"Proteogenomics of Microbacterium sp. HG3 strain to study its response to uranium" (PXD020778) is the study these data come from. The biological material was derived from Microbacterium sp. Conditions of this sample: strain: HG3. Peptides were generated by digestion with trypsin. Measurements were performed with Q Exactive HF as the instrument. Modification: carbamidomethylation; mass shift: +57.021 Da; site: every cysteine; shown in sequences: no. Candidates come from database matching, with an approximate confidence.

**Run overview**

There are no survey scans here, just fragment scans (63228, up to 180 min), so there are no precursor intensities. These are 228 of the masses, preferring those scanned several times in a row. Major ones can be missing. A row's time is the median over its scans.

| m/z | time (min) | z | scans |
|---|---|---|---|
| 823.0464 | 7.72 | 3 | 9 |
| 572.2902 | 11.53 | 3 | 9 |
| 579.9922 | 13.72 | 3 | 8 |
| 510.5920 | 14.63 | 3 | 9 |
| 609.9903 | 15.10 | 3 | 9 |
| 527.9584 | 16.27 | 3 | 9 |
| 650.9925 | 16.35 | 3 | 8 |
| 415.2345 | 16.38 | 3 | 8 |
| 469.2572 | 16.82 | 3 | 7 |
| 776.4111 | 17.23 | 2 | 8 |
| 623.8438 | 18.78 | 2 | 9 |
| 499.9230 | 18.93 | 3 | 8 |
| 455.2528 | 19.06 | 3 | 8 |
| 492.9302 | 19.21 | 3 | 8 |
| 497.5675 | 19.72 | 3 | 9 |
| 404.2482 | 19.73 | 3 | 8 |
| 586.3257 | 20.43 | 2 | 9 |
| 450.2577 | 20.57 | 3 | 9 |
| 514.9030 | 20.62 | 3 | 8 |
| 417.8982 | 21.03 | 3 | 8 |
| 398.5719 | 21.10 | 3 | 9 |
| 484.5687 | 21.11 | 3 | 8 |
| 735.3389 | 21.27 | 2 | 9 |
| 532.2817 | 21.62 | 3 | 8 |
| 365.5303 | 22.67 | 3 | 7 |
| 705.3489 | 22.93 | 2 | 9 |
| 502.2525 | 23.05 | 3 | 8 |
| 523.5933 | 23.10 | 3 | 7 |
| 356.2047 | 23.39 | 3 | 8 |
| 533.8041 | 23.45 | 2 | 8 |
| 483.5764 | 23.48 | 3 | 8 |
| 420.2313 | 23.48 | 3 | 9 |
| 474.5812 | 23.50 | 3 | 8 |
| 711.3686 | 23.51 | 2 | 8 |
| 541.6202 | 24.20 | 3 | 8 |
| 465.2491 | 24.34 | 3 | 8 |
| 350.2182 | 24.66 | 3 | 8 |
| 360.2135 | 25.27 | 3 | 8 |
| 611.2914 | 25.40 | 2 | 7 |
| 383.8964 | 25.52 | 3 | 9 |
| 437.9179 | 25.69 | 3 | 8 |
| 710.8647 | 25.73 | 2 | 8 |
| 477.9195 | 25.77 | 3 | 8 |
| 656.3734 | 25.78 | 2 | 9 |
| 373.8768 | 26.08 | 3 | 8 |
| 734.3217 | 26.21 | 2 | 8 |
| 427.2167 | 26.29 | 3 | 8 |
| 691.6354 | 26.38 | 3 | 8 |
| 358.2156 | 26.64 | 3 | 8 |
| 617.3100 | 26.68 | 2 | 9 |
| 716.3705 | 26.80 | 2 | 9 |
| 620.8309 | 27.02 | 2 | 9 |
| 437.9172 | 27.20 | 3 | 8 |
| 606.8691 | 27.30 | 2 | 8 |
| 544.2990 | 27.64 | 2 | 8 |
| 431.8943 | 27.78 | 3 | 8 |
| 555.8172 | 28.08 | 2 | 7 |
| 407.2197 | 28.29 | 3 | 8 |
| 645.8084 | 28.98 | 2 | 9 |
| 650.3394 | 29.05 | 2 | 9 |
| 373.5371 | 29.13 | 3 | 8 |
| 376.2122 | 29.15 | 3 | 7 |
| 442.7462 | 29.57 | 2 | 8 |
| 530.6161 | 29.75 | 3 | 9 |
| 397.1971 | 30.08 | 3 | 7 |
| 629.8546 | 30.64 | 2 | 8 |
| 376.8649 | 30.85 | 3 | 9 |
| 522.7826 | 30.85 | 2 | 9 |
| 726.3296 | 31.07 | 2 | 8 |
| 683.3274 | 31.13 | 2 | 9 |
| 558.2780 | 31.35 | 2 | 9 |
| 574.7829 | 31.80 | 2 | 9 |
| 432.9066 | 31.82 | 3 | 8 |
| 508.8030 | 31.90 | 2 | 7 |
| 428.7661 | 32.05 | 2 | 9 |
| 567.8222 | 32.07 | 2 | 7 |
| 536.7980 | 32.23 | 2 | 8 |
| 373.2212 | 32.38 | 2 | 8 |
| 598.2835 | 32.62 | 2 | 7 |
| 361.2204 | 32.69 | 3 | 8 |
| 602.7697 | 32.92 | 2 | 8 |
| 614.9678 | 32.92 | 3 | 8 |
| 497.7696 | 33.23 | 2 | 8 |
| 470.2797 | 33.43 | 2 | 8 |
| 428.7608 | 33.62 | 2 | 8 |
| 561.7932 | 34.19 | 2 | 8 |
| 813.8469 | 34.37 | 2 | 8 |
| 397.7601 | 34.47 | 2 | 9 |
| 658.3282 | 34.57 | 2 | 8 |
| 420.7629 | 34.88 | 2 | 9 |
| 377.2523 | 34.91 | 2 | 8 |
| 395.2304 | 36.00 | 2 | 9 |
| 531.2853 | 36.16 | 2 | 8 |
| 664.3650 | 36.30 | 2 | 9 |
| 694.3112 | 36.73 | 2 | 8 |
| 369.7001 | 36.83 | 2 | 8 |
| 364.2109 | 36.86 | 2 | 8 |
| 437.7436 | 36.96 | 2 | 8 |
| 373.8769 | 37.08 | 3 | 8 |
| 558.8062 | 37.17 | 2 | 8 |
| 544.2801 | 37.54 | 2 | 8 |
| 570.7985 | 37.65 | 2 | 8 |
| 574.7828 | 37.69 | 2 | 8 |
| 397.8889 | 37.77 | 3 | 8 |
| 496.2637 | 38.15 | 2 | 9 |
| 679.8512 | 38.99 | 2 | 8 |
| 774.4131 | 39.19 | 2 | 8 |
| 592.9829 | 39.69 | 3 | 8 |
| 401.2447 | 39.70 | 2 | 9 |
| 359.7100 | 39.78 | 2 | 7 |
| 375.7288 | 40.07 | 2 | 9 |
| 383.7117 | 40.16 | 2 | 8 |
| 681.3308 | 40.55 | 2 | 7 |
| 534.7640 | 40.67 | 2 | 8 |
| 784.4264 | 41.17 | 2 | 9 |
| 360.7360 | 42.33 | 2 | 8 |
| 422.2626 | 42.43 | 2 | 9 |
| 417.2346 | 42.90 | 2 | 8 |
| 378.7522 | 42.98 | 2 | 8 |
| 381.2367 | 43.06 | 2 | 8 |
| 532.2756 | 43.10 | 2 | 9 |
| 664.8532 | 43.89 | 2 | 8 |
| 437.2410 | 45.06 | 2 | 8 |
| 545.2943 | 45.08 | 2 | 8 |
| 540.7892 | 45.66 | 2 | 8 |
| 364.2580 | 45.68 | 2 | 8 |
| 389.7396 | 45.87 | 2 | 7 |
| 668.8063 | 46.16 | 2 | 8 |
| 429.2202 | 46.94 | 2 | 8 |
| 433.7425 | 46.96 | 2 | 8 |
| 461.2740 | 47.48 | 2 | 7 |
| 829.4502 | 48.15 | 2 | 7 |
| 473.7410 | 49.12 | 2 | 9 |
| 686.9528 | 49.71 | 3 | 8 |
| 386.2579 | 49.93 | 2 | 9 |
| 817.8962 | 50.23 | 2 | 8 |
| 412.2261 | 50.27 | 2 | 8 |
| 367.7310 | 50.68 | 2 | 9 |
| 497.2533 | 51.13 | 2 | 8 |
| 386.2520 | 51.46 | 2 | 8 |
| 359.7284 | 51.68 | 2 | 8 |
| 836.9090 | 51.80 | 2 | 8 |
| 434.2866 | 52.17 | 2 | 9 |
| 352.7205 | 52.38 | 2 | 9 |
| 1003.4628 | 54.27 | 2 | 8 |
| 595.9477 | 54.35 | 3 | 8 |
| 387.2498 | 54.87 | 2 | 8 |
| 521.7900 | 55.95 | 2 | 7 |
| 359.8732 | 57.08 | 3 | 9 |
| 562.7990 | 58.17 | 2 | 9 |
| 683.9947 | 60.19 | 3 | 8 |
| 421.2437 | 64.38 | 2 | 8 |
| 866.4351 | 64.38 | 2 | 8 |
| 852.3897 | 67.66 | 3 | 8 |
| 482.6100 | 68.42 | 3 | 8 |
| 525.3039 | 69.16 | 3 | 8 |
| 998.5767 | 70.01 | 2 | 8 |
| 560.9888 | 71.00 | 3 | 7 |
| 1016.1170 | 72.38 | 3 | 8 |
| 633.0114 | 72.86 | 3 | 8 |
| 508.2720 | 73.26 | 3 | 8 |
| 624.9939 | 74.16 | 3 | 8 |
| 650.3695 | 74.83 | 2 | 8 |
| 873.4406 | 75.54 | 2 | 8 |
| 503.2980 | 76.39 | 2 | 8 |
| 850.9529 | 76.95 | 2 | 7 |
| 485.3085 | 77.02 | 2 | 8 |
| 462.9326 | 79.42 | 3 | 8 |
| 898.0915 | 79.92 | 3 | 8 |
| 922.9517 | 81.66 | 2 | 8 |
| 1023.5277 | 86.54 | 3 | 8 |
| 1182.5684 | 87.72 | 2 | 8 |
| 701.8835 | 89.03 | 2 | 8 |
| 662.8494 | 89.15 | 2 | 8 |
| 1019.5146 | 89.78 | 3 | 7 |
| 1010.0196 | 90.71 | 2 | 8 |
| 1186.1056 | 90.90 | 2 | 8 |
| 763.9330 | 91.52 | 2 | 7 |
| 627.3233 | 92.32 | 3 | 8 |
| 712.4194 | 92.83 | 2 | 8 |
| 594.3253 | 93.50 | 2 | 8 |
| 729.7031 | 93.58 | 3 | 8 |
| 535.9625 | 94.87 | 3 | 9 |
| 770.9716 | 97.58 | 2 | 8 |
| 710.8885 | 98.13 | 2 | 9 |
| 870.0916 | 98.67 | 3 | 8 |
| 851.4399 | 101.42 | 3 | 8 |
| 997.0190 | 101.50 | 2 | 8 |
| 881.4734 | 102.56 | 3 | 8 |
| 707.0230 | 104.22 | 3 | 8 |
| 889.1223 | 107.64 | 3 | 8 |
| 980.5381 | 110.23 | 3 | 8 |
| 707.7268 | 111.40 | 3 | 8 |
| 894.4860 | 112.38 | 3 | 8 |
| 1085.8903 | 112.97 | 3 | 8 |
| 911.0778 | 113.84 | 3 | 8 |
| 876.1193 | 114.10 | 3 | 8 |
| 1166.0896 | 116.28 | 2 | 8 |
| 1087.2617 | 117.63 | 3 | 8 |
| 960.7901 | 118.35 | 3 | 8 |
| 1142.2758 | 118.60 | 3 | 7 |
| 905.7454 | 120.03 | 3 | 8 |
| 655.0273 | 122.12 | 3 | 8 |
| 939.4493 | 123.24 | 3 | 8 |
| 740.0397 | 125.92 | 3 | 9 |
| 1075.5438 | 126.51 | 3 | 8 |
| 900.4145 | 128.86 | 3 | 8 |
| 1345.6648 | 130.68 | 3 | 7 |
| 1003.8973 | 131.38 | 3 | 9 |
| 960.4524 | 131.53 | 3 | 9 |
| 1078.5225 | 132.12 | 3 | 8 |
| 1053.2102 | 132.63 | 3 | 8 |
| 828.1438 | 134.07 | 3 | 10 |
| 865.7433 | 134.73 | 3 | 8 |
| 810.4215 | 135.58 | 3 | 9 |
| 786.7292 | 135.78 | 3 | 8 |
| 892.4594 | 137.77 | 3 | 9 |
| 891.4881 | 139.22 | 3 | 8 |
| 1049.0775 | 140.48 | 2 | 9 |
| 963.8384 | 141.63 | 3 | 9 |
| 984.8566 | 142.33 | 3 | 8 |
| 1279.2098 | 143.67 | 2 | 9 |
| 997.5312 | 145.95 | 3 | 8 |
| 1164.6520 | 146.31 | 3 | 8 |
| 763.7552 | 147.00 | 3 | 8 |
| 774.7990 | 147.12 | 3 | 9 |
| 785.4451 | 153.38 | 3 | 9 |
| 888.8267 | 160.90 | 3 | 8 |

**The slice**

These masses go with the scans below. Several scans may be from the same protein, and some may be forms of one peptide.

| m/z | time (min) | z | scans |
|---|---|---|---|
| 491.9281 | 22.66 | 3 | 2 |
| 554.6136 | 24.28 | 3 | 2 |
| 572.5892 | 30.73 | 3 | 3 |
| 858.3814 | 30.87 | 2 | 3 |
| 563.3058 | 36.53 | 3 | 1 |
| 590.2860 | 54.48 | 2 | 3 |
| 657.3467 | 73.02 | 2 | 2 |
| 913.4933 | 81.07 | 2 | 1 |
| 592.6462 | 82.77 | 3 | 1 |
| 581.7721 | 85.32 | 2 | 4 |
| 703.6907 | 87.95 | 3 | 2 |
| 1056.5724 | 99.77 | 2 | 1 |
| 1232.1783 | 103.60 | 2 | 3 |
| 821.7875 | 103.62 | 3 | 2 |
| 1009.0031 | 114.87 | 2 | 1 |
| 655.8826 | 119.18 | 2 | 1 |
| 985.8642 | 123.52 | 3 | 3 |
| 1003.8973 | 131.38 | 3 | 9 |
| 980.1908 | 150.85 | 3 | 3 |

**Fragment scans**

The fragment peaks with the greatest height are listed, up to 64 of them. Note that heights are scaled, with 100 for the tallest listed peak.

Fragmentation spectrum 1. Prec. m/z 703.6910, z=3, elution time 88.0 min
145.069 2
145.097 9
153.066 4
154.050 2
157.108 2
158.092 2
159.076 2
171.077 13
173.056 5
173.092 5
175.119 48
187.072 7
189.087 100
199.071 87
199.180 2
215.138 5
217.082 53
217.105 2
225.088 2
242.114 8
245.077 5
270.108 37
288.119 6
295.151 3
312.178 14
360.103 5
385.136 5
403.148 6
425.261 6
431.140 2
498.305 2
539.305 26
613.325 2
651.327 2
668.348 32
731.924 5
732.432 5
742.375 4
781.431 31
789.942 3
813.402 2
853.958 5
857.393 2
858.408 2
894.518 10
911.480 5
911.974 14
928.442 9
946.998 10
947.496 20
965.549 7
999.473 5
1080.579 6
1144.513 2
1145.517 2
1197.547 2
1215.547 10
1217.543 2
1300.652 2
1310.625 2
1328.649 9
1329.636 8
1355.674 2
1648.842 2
Ion assignments: 175.119 (y1+ +R); 312.178 (y2+ +H); 425.261 (y3+ +L); 539.305 (y4+ +N); 668.348 (y5+ +E); 781.431 (y6+ +L); 894.518 (y7+ +L); 965.549 (y8+ +A); 1080.579 (y9+ +D); 731.924 (y12++ +LLR); 853.958 (y14++ +ED); 911.480 (y15++ +D); 946.998 (y16++ +A); 217.082 (b2+ +DT); 288.119 (b3+ +A); 403.148 (b4+ +D); 1144.513 (b10+); 1215.547 (b11+ +A); 157.108 (y1-H2O+); 158.092 (y1-NH3+); 295.151 (y2-NH3+); 651.327 (y5-NH3+); 199.071 (b2-H2O+); 270.108 (b3-H2O+); 385.136 (b4-H2O+); 1197.547 (b11-H2O+); 1310.625 (b12-H2O+); 189.087 (a2+); 145.097 (int(TA-CO)); 159.076 (int(AD-CO)); 173.092 (int(TA)); 187.072 (int(AD)); 245.077 (int(DE)); 360.103 (int(DED)); 431.140 (int(ADED)); 498.305 (int(DLLR)); 947.496 (y16++ isotope); 1145.517 (b10+ isotope)
Suggested sequence: DTADEDLLRDALLENLHR
How sure: 99%

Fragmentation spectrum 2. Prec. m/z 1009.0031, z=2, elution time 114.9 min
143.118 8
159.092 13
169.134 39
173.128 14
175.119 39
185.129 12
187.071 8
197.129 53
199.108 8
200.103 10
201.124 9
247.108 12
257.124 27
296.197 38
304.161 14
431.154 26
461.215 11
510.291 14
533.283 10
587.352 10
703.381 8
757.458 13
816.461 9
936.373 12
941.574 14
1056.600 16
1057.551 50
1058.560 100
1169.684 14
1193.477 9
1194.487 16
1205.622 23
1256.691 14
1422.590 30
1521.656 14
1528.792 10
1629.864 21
Ion assignments: 175.119 (y1+ +R); 304.161 (y2+ +E); 587.352 (y5+ +ALV); 757.458 (y7+ +AV); 941.574 (y9+ +AL); 1056.600 (y10+ +D); 1169.684 (y11+ +L); 1528.792 (y14+ +DDE); 200.103 (b2+ +AQ); 257.124 (b3+ +G)
Suggested sequence: AQGMTDDELDALAVALVER
How sure: 99%

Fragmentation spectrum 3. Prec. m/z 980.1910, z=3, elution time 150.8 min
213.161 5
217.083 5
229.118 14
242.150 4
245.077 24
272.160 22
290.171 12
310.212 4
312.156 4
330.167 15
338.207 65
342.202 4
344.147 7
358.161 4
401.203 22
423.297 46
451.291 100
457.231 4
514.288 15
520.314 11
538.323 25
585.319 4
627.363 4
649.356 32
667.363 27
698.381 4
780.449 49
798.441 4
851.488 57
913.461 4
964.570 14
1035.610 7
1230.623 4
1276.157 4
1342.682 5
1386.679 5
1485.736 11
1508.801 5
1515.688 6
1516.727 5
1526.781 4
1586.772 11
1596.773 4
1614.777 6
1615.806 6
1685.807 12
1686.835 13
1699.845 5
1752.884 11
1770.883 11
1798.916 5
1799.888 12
Ion assignments: 290.171 (y3+ +LAS); 338.207 (b3+ +[Gln->pyro-Glu]-QIL); 451.291 (b4+ +I); 538.323 (b5+ +S); 667.363 (b6+ +E); 780.449 (b7+ +L); 851.488 (b8+ +A); 964.570 (b9+ +L); 1035.610 (b10+ +A); 1508.801 (b14+); 1752.884 (b16+ +ED); 272.160 (y3-H2O+); 585.319 (y12-NH3++); 520.314 (b5-H2O+); 649.356 (b6-H2O+); 310.212 (a3+); 423.297 (a4+); 213.161 (int(VL)); 217.083 (int(SE)); 229.118 (int(LD)); 242.150 (int(GAL)); 245.077 (int(DE)); 312.156 (int(ISE-H2O)); 330.167 (int(ISE)); 342.202 (int(LLD)); 344.147 (int(DEV)); 358.161 (int(LDE)); 401.203 (int(SELA)); 457.231 (int(LDEV))
Suggested sequence: [Gln->pyro-Glu]-QILISELALAEKTDEDKAGALLDEVLAS
How sure: 90%

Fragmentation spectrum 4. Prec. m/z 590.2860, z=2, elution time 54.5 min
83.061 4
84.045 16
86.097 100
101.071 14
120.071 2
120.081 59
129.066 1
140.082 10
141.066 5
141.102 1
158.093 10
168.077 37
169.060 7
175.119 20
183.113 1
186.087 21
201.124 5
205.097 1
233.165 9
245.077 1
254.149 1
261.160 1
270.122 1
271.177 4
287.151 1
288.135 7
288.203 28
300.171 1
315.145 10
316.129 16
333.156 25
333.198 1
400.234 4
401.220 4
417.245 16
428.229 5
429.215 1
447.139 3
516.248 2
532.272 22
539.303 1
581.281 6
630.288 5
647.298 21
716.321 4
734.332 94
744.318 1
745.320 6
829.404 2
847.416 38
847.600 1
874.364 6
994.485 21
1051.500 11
Ion assignments: 175.119 (y1+ +R); 288.203 (y2+ +L); 417.245 (y3+ +E); 532.272 (y4+ +D); 647.298 (y5+ +D); 734.332 (y6+ +S); 847.416 (y7+ +L); 994.485 (y8+ +F); 1051.500 (y9+ +G); 186.087 (b2+ +QG); 333.156 (b3+ +F); 271.177 (y2-NH3+); 716.321 (y6-H2O+); 829.404 (y7-H2O+); 168.077 (b2-H2O+); 169.060 (b2-NH3+); 315.145 (b3-H2O+); 316.129 (b3-NH3+); 428.229 (b4-H2O+); 429.215 (b4-NH3+); 516.248 (b5-NH3+); 630.288 (b6-H2O+); 745.320 (b7-H2O+); 874.364 (b8-H2O+); 101.071 (a1+); 158.093 (a2+); 581.281 (precursor-H2O++); 183.113 (int(LS-H2O)); 201.124 (int(LS)); 205.097 (int(GF)); 233.165 (int(FL-CO)); 245.077 (int(DE)); 261.160 (int(FL)); 447.139 (int(SDDE)); 84.045 (immonium E-H2O); 86.097 (immonium L/I); 120.081 (immonium F)
Suggested sequence: QGFLSDDELR
How sure: 99%

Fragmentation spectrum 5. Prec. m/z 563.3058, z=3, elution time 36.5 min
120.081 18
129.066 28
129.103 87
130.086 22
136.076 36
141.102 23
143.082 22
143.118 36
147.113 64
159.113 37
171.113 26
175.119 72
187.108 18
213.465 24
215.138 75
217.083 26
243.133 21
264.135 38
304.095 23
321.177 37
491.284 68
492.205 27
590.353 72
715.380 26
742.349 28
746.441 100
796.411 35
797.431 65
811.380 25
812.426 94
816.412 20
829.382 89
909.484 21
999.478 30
Ion assignments: 147.113 (y1+ +K); 321.177 (y3+ +SS); 491.284 (y5+ +GI); 590.353 (y6+ +V); 746.441 (y8+ +GV); 129.066 (b2+ +AG); 742.349 (b7+); 829.382 (b8+ +S); 999.478 (b10+ +IG); 129.103 (y1-H2O+); 130.086 (y1-NH3+)
Suggested sequence: AGRVDQDSIGVVGISSK
How sure: 99%

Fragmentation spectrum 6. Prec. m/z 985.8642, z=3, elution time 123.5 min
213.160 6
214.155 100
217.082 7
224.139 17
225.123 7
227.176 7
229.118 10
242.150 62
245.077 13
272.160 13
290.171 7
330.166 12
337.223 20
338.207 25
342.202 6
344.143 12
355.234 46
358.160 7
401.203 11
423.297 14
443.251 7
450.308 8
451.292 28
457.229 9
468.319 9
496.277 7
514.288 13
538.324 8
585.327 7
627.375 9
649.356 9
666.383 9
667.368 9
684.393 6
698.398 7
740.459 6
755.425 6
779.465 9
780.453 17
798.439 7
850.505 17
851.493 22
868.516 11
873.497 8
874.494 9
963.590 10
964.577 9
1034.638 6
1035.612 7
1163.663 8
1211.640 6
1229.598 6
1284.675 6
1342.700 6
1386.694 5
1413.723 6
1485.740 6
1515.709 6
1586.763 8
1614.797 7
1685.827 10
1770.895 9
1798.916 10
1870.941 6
Relative to scan 3, this peptide measures about 17.02 Da heavier. The peaks in common include scan 3's y3+. Shifted by that mass: that scan's b3+ to 355.234, b4+ to 468.319, b6+ to 684.393, b8+ to 868.516.
Ion assignments: 290.171 (y3+ +LAS); 242.150 (b2+ +QI); 355.234 (b3+ +L); 468.319 (b4+ +I); 684.393 (b6+ +SE); 868.516 (b8+ +LA); 272.160 (y3-H2O+); 585.327 (y12-NH3++); 1284.675 (y13-NH3+); 1413.723 (y14-NH3+); 224.139 (b2-H2O+); 225.123 (b2-NH3+); 337.223 (b3-H2O+); 338.207 (b3-NH3+); 450.308 (b4-H2O+); 451.292 (b4-NH3+); 538.324 (b5-NH3+); 666.383 (b6-H2O+); 667.368 (b6-NH3+); 779.465 (b7-H2O+); 780.453 (b7-NH3+); 850.505 (b8-H2O+); 851.493 (b8-NH3+); 963.590 (b9-H2O+); 964.577 (b9-NH3+); 1035.612 (b10-NH3+); 1163.663 (b11-H2O+); 214.155 (a2+); 213.160 (int(VL)); 217.082 (int(SE)); 227.176 (int(IL)); 229.118 (int(LD)); 245.077 (int(DE)); 330.166 (int(ISE)); 342.202 (int(LLD)); 344.143 (int(DEV)); 358.160 (int(LDE)); 401.203 (int(SELA)); 443.251 (int(LISE)); 457.229 (int(LDEV))
Suggested sequence: QILISELALAEKTDEDKAGALLDEVLAS
How sure: 60%
Other candidates: something else (40%)

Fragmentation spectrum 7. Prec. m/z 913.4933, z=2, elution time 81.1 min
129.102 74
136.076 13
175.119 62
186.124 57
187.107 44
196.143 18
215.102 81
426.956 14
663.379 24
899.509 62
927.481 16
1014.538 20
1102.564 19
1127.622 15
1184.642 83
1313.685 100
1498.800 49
Ion assignments: 175.119 (y1+ +R); 663.379 (y5+); 899.509 (y7+ +HV); 1014.538 (y8+ +D); 1127.622 (y9+ +L); 1184.642 (y10+ +G); 1313.685 (y11+ +E); 1498.800 (y13+ +GK); 215.102 (b2+ +DV); 927.481 (b9+); 187.107 (a2+); 186.124 (int(GK))
Suggested sequence: DVIGKEGLDHVFEVLR
How sure: 99%

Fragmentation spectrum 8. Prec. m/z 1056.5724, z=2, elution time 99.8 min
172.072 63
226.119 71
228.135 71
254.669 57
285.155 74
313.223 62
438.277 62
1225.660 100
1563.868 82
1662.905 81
Ion assignments: 228.135 (b3+ +AVG); 1225.660 (b15+); 1563.868 (b19+); 1662.905 (b20+ +V); 172.072 (int(NG)); 226.119 (int(PAG)); 285.155 (int(NGL))
Suggested sequence: AVGLSGGGKPSGGLSPAGLVNGLF
How sure: 60%
Other candidates: something else (40%)

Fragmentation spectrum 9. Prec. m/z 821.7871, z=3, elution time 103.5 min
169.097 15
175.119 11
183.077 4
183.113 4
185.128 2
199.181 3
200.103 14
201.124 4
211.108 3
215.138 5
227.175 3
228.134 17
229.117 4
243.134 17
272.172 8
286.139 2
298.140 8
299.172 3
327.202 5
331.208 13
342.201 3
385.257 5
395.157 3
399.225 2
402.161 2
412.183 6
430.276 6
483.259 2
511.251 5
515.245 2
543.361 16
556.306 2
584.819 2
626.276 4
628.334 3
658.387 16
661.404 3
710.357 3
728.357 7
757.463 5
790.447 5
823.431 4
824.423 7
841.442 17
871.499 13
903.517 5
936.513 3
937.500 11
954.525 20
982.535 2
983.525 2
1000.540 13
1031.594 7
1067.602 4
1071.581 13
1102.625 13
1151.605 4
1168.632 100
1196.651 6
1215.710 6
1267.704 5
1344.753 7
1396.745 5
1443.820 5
Ion assignments: 175.119 (y1+ +R); 331.208 (y3+ +GV); 430.276 (y4+ +V); 543.361 (y5+ +L); 658.387 (y6+ +D); 757.463 (y7+ +V); 871.499 (y8+ +N); 1000.540 (y9+ +E); 1071.581 (y10+ +A); 1168.632 (y11+ +P); 584.819 (y11++); 1267.704 (y12+ +V); 1396.745 (y13+ +E); 228.134 (b2+ +LN); 327.202 (b3+ +V); 556.306 (b5+ +TQ); 728.357 (b7+ +GD); 841.442 (b8+ +L); 954.525 (b9+ +I); 1067.602 (b10+ +I); 1196.651 (b11+ +E); 982.535 (y9-H2O+); 1151.605 (y11-NH3+); 211.108 (b2-NH3+); 823.431 (b8-H2O+); 936.513 (b9-H2O+); 937.500 (b9-NH3+); 169.097 (int(PA)); 183.113 (int(VT-H2O)); 199.181 (int(LI-CO)); 201.124 (int(VT)); 215.138 (int(IE-CO)); 227.175 (int(LI)); 229.117 (int(DL)); 243.134 (int(IE)); 286.139 (int(GDL)); 298.140 (int(PAE)); 342.201 (int(DLI)); 399.225 (int(GDLI)); 402.161 (int(TQGD)); 412.183 (int(PAEN)); 511.251 (int(PAENV)); 626.276 (int(PAENVD))
Suggested sequence: LNVTQGDLIIEVPAENVDLVGVR
How sure: 99%
Probable second peptide in the scan: AQVELAQLEYLLPR, 2+, precursor 821.96. Ions: 200.103 (b2+); 272.172 (y2+); 299.172 (b3+); 385.257 (y3+); 661.404 (y5+); 790.447 (y6+); 1031.594 (y8+); 1102.625 (y9+); 1215.710 (y10+); 1344.753 (y11+); 1443.820 (y12+)

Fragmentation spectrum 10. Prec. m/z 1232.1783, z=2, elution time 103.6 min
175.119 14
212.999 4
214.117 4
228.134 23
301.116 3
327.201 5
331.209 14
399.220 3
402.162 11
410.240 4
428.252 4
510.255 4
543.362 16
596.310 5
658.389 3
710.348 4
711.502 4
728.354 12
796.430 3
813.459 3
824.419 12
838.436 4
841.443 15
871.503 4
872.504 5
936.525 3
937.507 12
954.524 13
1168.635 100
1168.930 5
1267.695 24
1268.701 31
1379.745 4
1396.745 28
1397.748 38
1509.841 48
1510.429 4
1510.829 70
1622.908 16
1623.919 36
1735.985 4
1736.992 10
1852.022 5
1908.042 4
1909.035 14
Same neutral mass as scan 9, in a different charge state and at about the same time. Recurring here: that scan's y1+, y3+, y5+, y6+, y8+, y11+, y12+ and y13+.
Ion assignments: 175.119 (y1+ +R); 331.209 (y3+ +GV); 543.362 (y5+ +LV); 658.389 (y6+ +D); 871.503 (y8+ +NV); 1168.635 (y11+ +PAE); 1267.695 (y12+ +V); 1396.745 (y13+ +E); 1509.841 (y14+ +I); 1622.908 (y15+ +I); 1735.985 (y16+ +L); 1908.042 (y18+ +GD); 228.134 (b2+ +LN); 327.201 (b3+ +V); 428.252 (b4+ +T); 728.354 (b7+ +QGD); 841.443 (b8+ +L); 954.524 (b9+ +I); 410.240 (b4-H2O+); 596.310 (b6-NH3+); 710.348 (b7-H2O+); 824.419 (b8-NH3+); 936.525 (b9-H2O+); 937.507 (b9-NH3+); 214.117 (int(NV)); 301.116 (int(QGD)); 399.220 (int(GDLI)); 402.162 (int(TQGD)); 1268.701 (y12+ isotope); 1397.748 (y13+ isotope)
Suggested sequence: LNVTQGDLIIEVPAENVDLVGVR
How sure: 99%

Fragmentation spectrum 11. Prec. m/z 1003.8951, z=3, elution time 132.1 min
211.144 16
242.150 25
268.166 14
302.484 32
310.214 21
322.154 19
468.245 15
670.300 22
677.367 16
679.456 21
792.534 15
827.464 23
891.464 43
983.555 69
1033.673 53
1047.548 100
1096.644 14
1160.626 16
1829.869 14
Ion assignments: 322.154 (y2+ +M[Oxidation]R); 677.367 (y5+ +LIE); 891.464 (y7+ +VD); 1047.548 (y9+ +GV); 1160.626 (y10+ +I); 242.150 (b3+ +LGA); 679.456 (b7+); 792.534 (b8+ +I); 1033.673 (b10+ +QL); 827.464 (y7-CH4SO+); 983.555 (y9-CH4SO+); 211.144 (int(PL)); 268.166 (int(PIG)); 310.214 (int(PLV)); 468.245 (int(PIGAE))
Suggested sequence: LGAKPLVIQLPIGAESDFIGVVDLIEM[Oxidation]R
How sure: 90%

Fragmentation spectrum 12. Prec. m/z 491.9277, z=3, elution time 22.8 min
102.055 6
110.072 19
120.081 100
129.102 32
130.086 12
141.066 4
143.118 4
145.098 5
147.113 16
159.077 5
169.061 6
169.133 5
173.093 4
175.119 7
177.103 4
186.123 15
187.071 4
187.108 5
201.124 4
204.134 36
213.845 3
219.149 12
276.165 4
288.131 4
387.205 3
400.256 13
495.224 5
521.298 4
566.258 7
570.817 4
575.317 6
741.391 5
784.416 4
Ion assignments: 147.113 (y1+ +K); 204.134 (y2+ +G); 400.256 (y4+ +PV); 784.416 (y8+); 570.817 (y11++ +VTR); 187.071 (b2+ +EG); 129.102 (y1-H2O+); 130.086 (y1-NH3+); 186.123 (y2-H2O+); 187.108 (y2-NH3+); 169.061 (b2-H2O+); 102.055 (a1+); 159.077 (a2+); 201.124 (int(VT)); 120.081 (immonium F)
Suggested sequence: EGFVTRPSEAPVGK
How sure: 99%

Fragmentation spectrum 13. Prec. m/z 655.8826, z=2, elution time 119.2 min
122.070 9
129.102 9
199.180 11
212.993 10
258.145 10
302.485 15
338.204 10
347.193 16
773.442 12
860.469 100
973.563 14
Ion assignments: 347.193 (y3+ +AEK); 773.442 (y7+); 860.469 (y8+ +S); 973.563 (y9+ +I); 338.204 (b3+ +[Gln->pyro-Glu]-QIL); 129.102 (y1-H2O+); 258.145 (y2-H2O+)
Suggested sequence: [Gln->pyro-Glu]-QILISELALAEK
How sure: 90%

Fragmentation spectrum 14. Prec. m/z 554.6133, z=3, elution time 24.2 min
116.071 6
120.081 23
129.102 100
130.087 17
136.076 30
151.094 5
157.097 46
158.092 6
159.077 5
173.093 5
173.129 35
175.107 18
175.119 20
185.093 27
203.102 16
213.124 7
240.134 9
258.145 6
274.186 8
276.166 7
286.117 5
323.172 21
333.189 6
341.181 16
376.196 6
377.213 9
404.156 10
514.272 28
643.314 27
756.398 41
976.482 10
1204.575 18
Ion assignments: 175.119 (y1+ +R); 276.166 (y2+ +T); 377.213 (y3+ +T); 514.272 (y4+ +H); 643.314 (y5+ +E); 756.398 (y6+ +L); 976.482 (y8+ +GY); 1204.575 (y11+ +GGN); 157.097 (b2+ +GV); 258.145 (b3+ +T); 158.092 (y1-NH3+); 240.134 (b3-H2O+); 341.181 (b4-H2O+); 129.102 (a2+); 175.107 (int(TT-CO)); 185.093 (int(TT-H2O)); 203.102 (int(TT)); 286.117 (int(GGNG)); 136.076 (immonium Y)
Suggested sequence: GVTTVGGNGYLEHTTR
How sure: 99%

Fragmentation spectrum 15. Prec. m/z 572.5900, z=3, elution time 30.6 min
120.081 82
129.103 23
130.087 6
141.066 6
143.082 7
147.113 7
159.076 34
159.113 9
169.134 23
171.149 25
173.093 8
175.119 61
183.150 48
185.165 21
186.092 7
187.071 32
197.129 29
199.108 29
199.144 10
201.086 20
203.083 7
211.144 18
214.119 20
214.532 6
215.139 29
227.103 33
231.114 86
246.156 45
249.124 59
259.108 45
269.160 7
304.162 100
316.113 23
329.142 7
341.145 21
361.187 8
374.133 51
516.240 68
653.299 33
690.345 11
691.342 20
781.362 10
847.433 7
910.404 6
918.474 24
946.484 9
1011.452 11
Ion assignments: 175.119 (y1+ +R); 304.162 (y2+ +E); 516.240 (y4+ +PD); 653.299 (y5+ +H); 781.362 (y6+ +Q); 910.404 (y7+ +E); 1011.452 (y8+ +T); 259.108 (b2-H2O+); 374.133 (b3-H2O+); 249.124 (a2+); 159.076 (int(DA-CO)); 173.093 (int(AE-CO)); 187.071 (int(DA)); 197.129 (int(IT-H2O)); 201.086 (int(AE)); 215.139 (int(IT)); 316.113 (int(DAE)); 120.081 (immonium F)
Suggested sequence: EFDAEITEQHPDER
How sure: 99%

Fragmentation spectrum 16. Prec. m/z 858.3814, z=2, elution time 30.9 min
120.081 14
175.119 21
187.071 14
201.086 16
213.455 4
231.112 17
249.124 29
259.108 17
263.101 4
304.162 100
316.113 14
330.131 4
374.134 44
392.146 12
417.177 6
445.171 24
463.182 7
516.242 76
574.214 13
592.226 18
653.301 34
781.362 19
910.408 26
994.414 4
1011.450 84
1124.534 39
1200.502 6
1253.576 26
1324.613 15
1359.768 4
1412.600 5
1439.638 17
Same neutral mass as scan 15, at another charge and at about the same time. Recurring here: that scan's y1+, y2+, y4+, y5+, y6+, y7+ and y8+.
Ion assignments: 175.119 (y1+ +R); 304.162 (y2+ +E); 516.242 (y4+ +PD); 653.301 (y5+ +H); 781.362 (y6+ +Q); 910.408 (y7+ +E); 1011.450 (y8+ +T); 1124.534 (y9+ +I); 1253.576 (y10+ +E); 1324.613 (y11+ +A); 1439.638 (y12+ +D); 392.146 (b3+ +EFD); 463.182 (b4+ +A); 592.226 (b5+ +E); 1412.600 (b12+); 994.414 (y8-NH3+); 259.108 (b2-H2O+); 374.134 (b3-H2O+); 445.171 (b4-H2O+); 574.214 (b5-H2O+); 249.124 (a2+); 187.071 (int(DA)); 201.086 (int(AE)); 263.101 (int(FD)); 316.113 (int(DAE)); 120.081 (immonium F)
Suggested sequence: EFDAEITEQHPDER
How sure: 99%

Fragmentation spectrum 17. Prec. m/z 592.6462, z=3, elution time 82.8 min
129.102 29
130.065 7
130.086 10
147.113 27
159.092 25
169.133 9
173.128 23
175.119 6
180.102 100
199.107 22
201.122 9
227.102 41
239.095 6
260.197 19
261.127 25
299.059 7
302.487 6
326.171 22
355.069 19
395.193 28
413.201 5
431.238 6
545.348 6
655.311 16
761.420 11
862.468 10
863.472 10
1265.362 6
Ion assignments: 147.113 (y1+ +K); 260.197 (y2+ +L); 545.348 (y4+ +WV); 761.420 (y6+ +SE); 862.468 (y7+ +T); 261.127 (b2+ +IM[Oxidation]); 129.102 (y1-H2O+); 130.086 (y1-NH3+); 655.311 (b6-H2O+); 326.171 (int(PEV)); 413.201 (int(PEVS)); 159.092 (immonium W); 863.472 (y7+ isotope)
Suggested sequence: IM[Oxidation]PEVSLQTSEWVLK
How sure: 90%

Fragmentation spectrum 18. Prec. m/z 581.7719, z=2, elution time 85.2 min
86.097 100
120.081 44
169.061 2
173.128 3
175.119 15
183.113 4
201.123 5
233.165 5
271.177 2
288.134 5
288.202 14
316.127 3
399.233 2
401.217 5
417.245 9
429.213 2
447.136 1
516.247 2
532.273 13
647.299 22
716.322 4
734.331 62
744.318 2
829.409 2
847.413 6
Compared with scan 4, this peptide measures about 17.03 Da lighter. Recurring here: scan 4's y1+, y2+, y3+, y4+, y5+, y6+ and y7+. Shifted by that mass: scan 4's b2+ to 169.061, b3+ to 316.127.
Ion assignments: 175.119 (y1+ +R); 288.202 (y2+ +L); 417.245 (y3+ +E); 532.273 (y4+ +D); 647.299 (y5+ +D); 734.331 (y6+ +S); 847.413 (y7+ +L); 169.061 (b2+ +[Gln->pyro-Glu]-QG); 316.127 (b3+ +F); 429.213 (b4+ +L); 516.247 (b5+ +S); 271.177 (y2-NH3+); 399.233 (y3-H2O+); 716.322 (y6-H2O+); 829.409 (y7-H2O+); 288.134 (a3+); 401.217 (a4+); 173.128 (int(LS-CO)); 183.113 (int(LS-H2O)); 201.123 (int(LS)); 447.136 (int(SDDE)); 86.097 (immonium L/I); 120.081 (immonium F)
Suggested sequence: [Gln->pyro-Glu]-QGFLSDDELR
How sure: 99%

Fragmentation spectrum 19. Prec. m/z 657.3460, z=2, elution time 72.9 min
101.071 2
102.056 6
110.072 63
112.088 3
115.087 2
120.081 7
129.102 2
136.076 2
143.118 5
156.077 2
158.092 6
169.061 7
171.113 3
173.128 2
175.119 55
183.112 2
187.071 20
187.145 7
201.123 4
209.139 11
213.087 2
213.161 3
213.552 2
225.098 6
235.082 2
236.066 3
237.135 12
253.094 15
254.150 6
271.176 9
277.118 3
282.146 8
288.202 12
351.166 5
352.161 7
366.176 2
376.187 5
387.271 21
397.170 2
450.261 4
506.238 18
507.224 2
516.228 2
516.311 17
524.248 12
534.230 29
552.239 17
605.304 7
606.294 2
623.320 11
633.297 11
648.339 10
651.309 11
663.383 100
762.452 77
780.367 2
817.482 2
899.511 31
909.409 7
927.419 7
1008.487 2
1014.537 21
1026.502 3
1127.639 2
Relative to scan 7, the neutral mass is about 512.29 Da lighter. Recurring here: that scan's y1+, y5+, y7+ and y8+.
Ion assignments: 175.119 (y1+ +R); 288.202 (y2+ +L); 387.271 (y3+ +V); 516.311 (y4+ +E); 663.383 (y5+ +F); 762.452 (y6+ +V); 899.511 (y7+ +H); 450.261 (y7++); 1014.537 (y8+ +D); 187.071 (b2+ +EG); 552.239 (b5+ +LDH); 651.309 (b6+ +V); 927.419 (b8+ +FE); 1026.502 (b9+ +V); 158.092 (y1-NH3+); 271.176 (y2-NH3+); 169.061 (b2-H2O+); 282.146 (b3-H2O+); 397.170 (b4-H2O+); 534.230 (b5-H2O+); 633.297 (b6-H2O+); 780.367 (b7-H2O+); 909.409 (b8-H2O+); 1008.487 (b9-H2O+); 102.056 (a1+); 524.248 (a5+); 648.339 (precursor-H2O++); 143.118 (int(GL-CO)); 171.113 (int(GL)); 209.139 (int(HV-CO)); 213.161 (int(VL)); 225.098 (int(DH-CO)); 237.135 (int(HV)); 253.094 (int(DH)); 277.118 (int(FE)); 352.161 (int(DHV)); 366.176 (int(LDH)); 376.187 (int(VFE)); 110.072 (immonium H); 112.088 (immonium R-NH3); 120.081 (immonium F)
Suggested sequence: EGLDHVFEVLR
How sure: 99%

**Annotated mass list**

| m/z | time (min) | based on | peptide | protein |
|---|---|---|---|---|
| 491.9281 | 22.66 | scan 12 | EGFVTRPSEAPVGK | - |
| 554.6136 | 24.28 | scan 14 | GVTTVGGNGYLEHTTR | - |
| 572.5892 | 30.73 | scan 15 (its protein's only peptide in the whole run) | EFDAEITEQHPDER | Cyclase (A0A2T7WX83) (rests on one peptide) |
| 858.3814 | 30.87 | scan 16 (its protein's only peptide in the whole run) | EFDAEITEQHPDER | Cyclase (A0A2T7WX83) (rests on one peptide) |
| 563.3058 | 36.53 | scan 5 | AGRVDQDSIGVVGISSK | - |
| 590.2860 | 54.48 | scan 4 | QGFLSDDELR | - |
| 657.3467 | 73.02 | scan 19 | EGLDHVFEVLR | CarD family transcriptional regulator (A0ACD4B3E5) |
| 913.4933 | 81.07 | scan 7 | DVIGKEGLDHVFEVLR | CarD family transcriptional regulator (A0ACD4B3E5) |
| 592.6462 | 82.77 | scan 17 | IM[Oxidation]PEVSLQTSEWVLK | FAD-dependent oxidoreductase (A0AAJ5VEQ5) |
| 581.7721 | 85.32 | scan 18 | [Gln->pyro-Glu]-QGFLSDDELR | - |
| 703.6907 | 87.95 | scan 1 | DTADEDLLRDALLENLHR | - |
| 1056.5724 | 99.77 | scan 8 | AVGLSGGGKPSGGLSPAGLVNGLF (uncertain) | - |
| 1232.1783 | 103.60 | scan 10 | LNVTQGDLIIEVPAENVDLVGVR | CarD family transcriptional regulator (A0ACD4B3E5) |
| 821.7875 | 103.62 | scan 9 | LNVTQGDLIIEVPAENVDLVGVR | CarD family transcriptional regulator (A0ACD4B3E5) |
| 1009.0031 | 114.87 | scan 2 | AQGMTDDELDALAVALVER | - |
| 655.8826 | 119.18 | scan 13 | [Gln->pyro-Glu]-QILISELALAEK | CarD family transcriptional regulator (A0ACD4B3E5) |
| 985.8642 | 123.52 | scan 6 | QILISELALAEKTDEDKAGALLDEVLAS (uncertain) | CarD family transcriptional regulator (A0ACD4B3E5), if the peptide is right |
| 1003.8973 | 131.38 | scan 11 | LGAKPLVIQLPIGAESDFIGVVDLIEM[Oxidation]R | - |
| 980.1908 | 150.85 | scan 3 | [Gln->pyro-Glu]-QILISELALAEKTDEDKAGALLDEVLAS | CarD family transcriptional regulator (A0ACD4B3E5) |

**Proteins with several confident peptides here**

- Scans 3, 7, 9, 10, 13 and 19: 5 peptides of CarD family transcriptional regulator (NMQ05_13695, A0ACD4B3E5, Microbacterium maritypicum). These scans cover residues 37-75 and 133-160 of its 160 residues. Scan 6 may belong here too.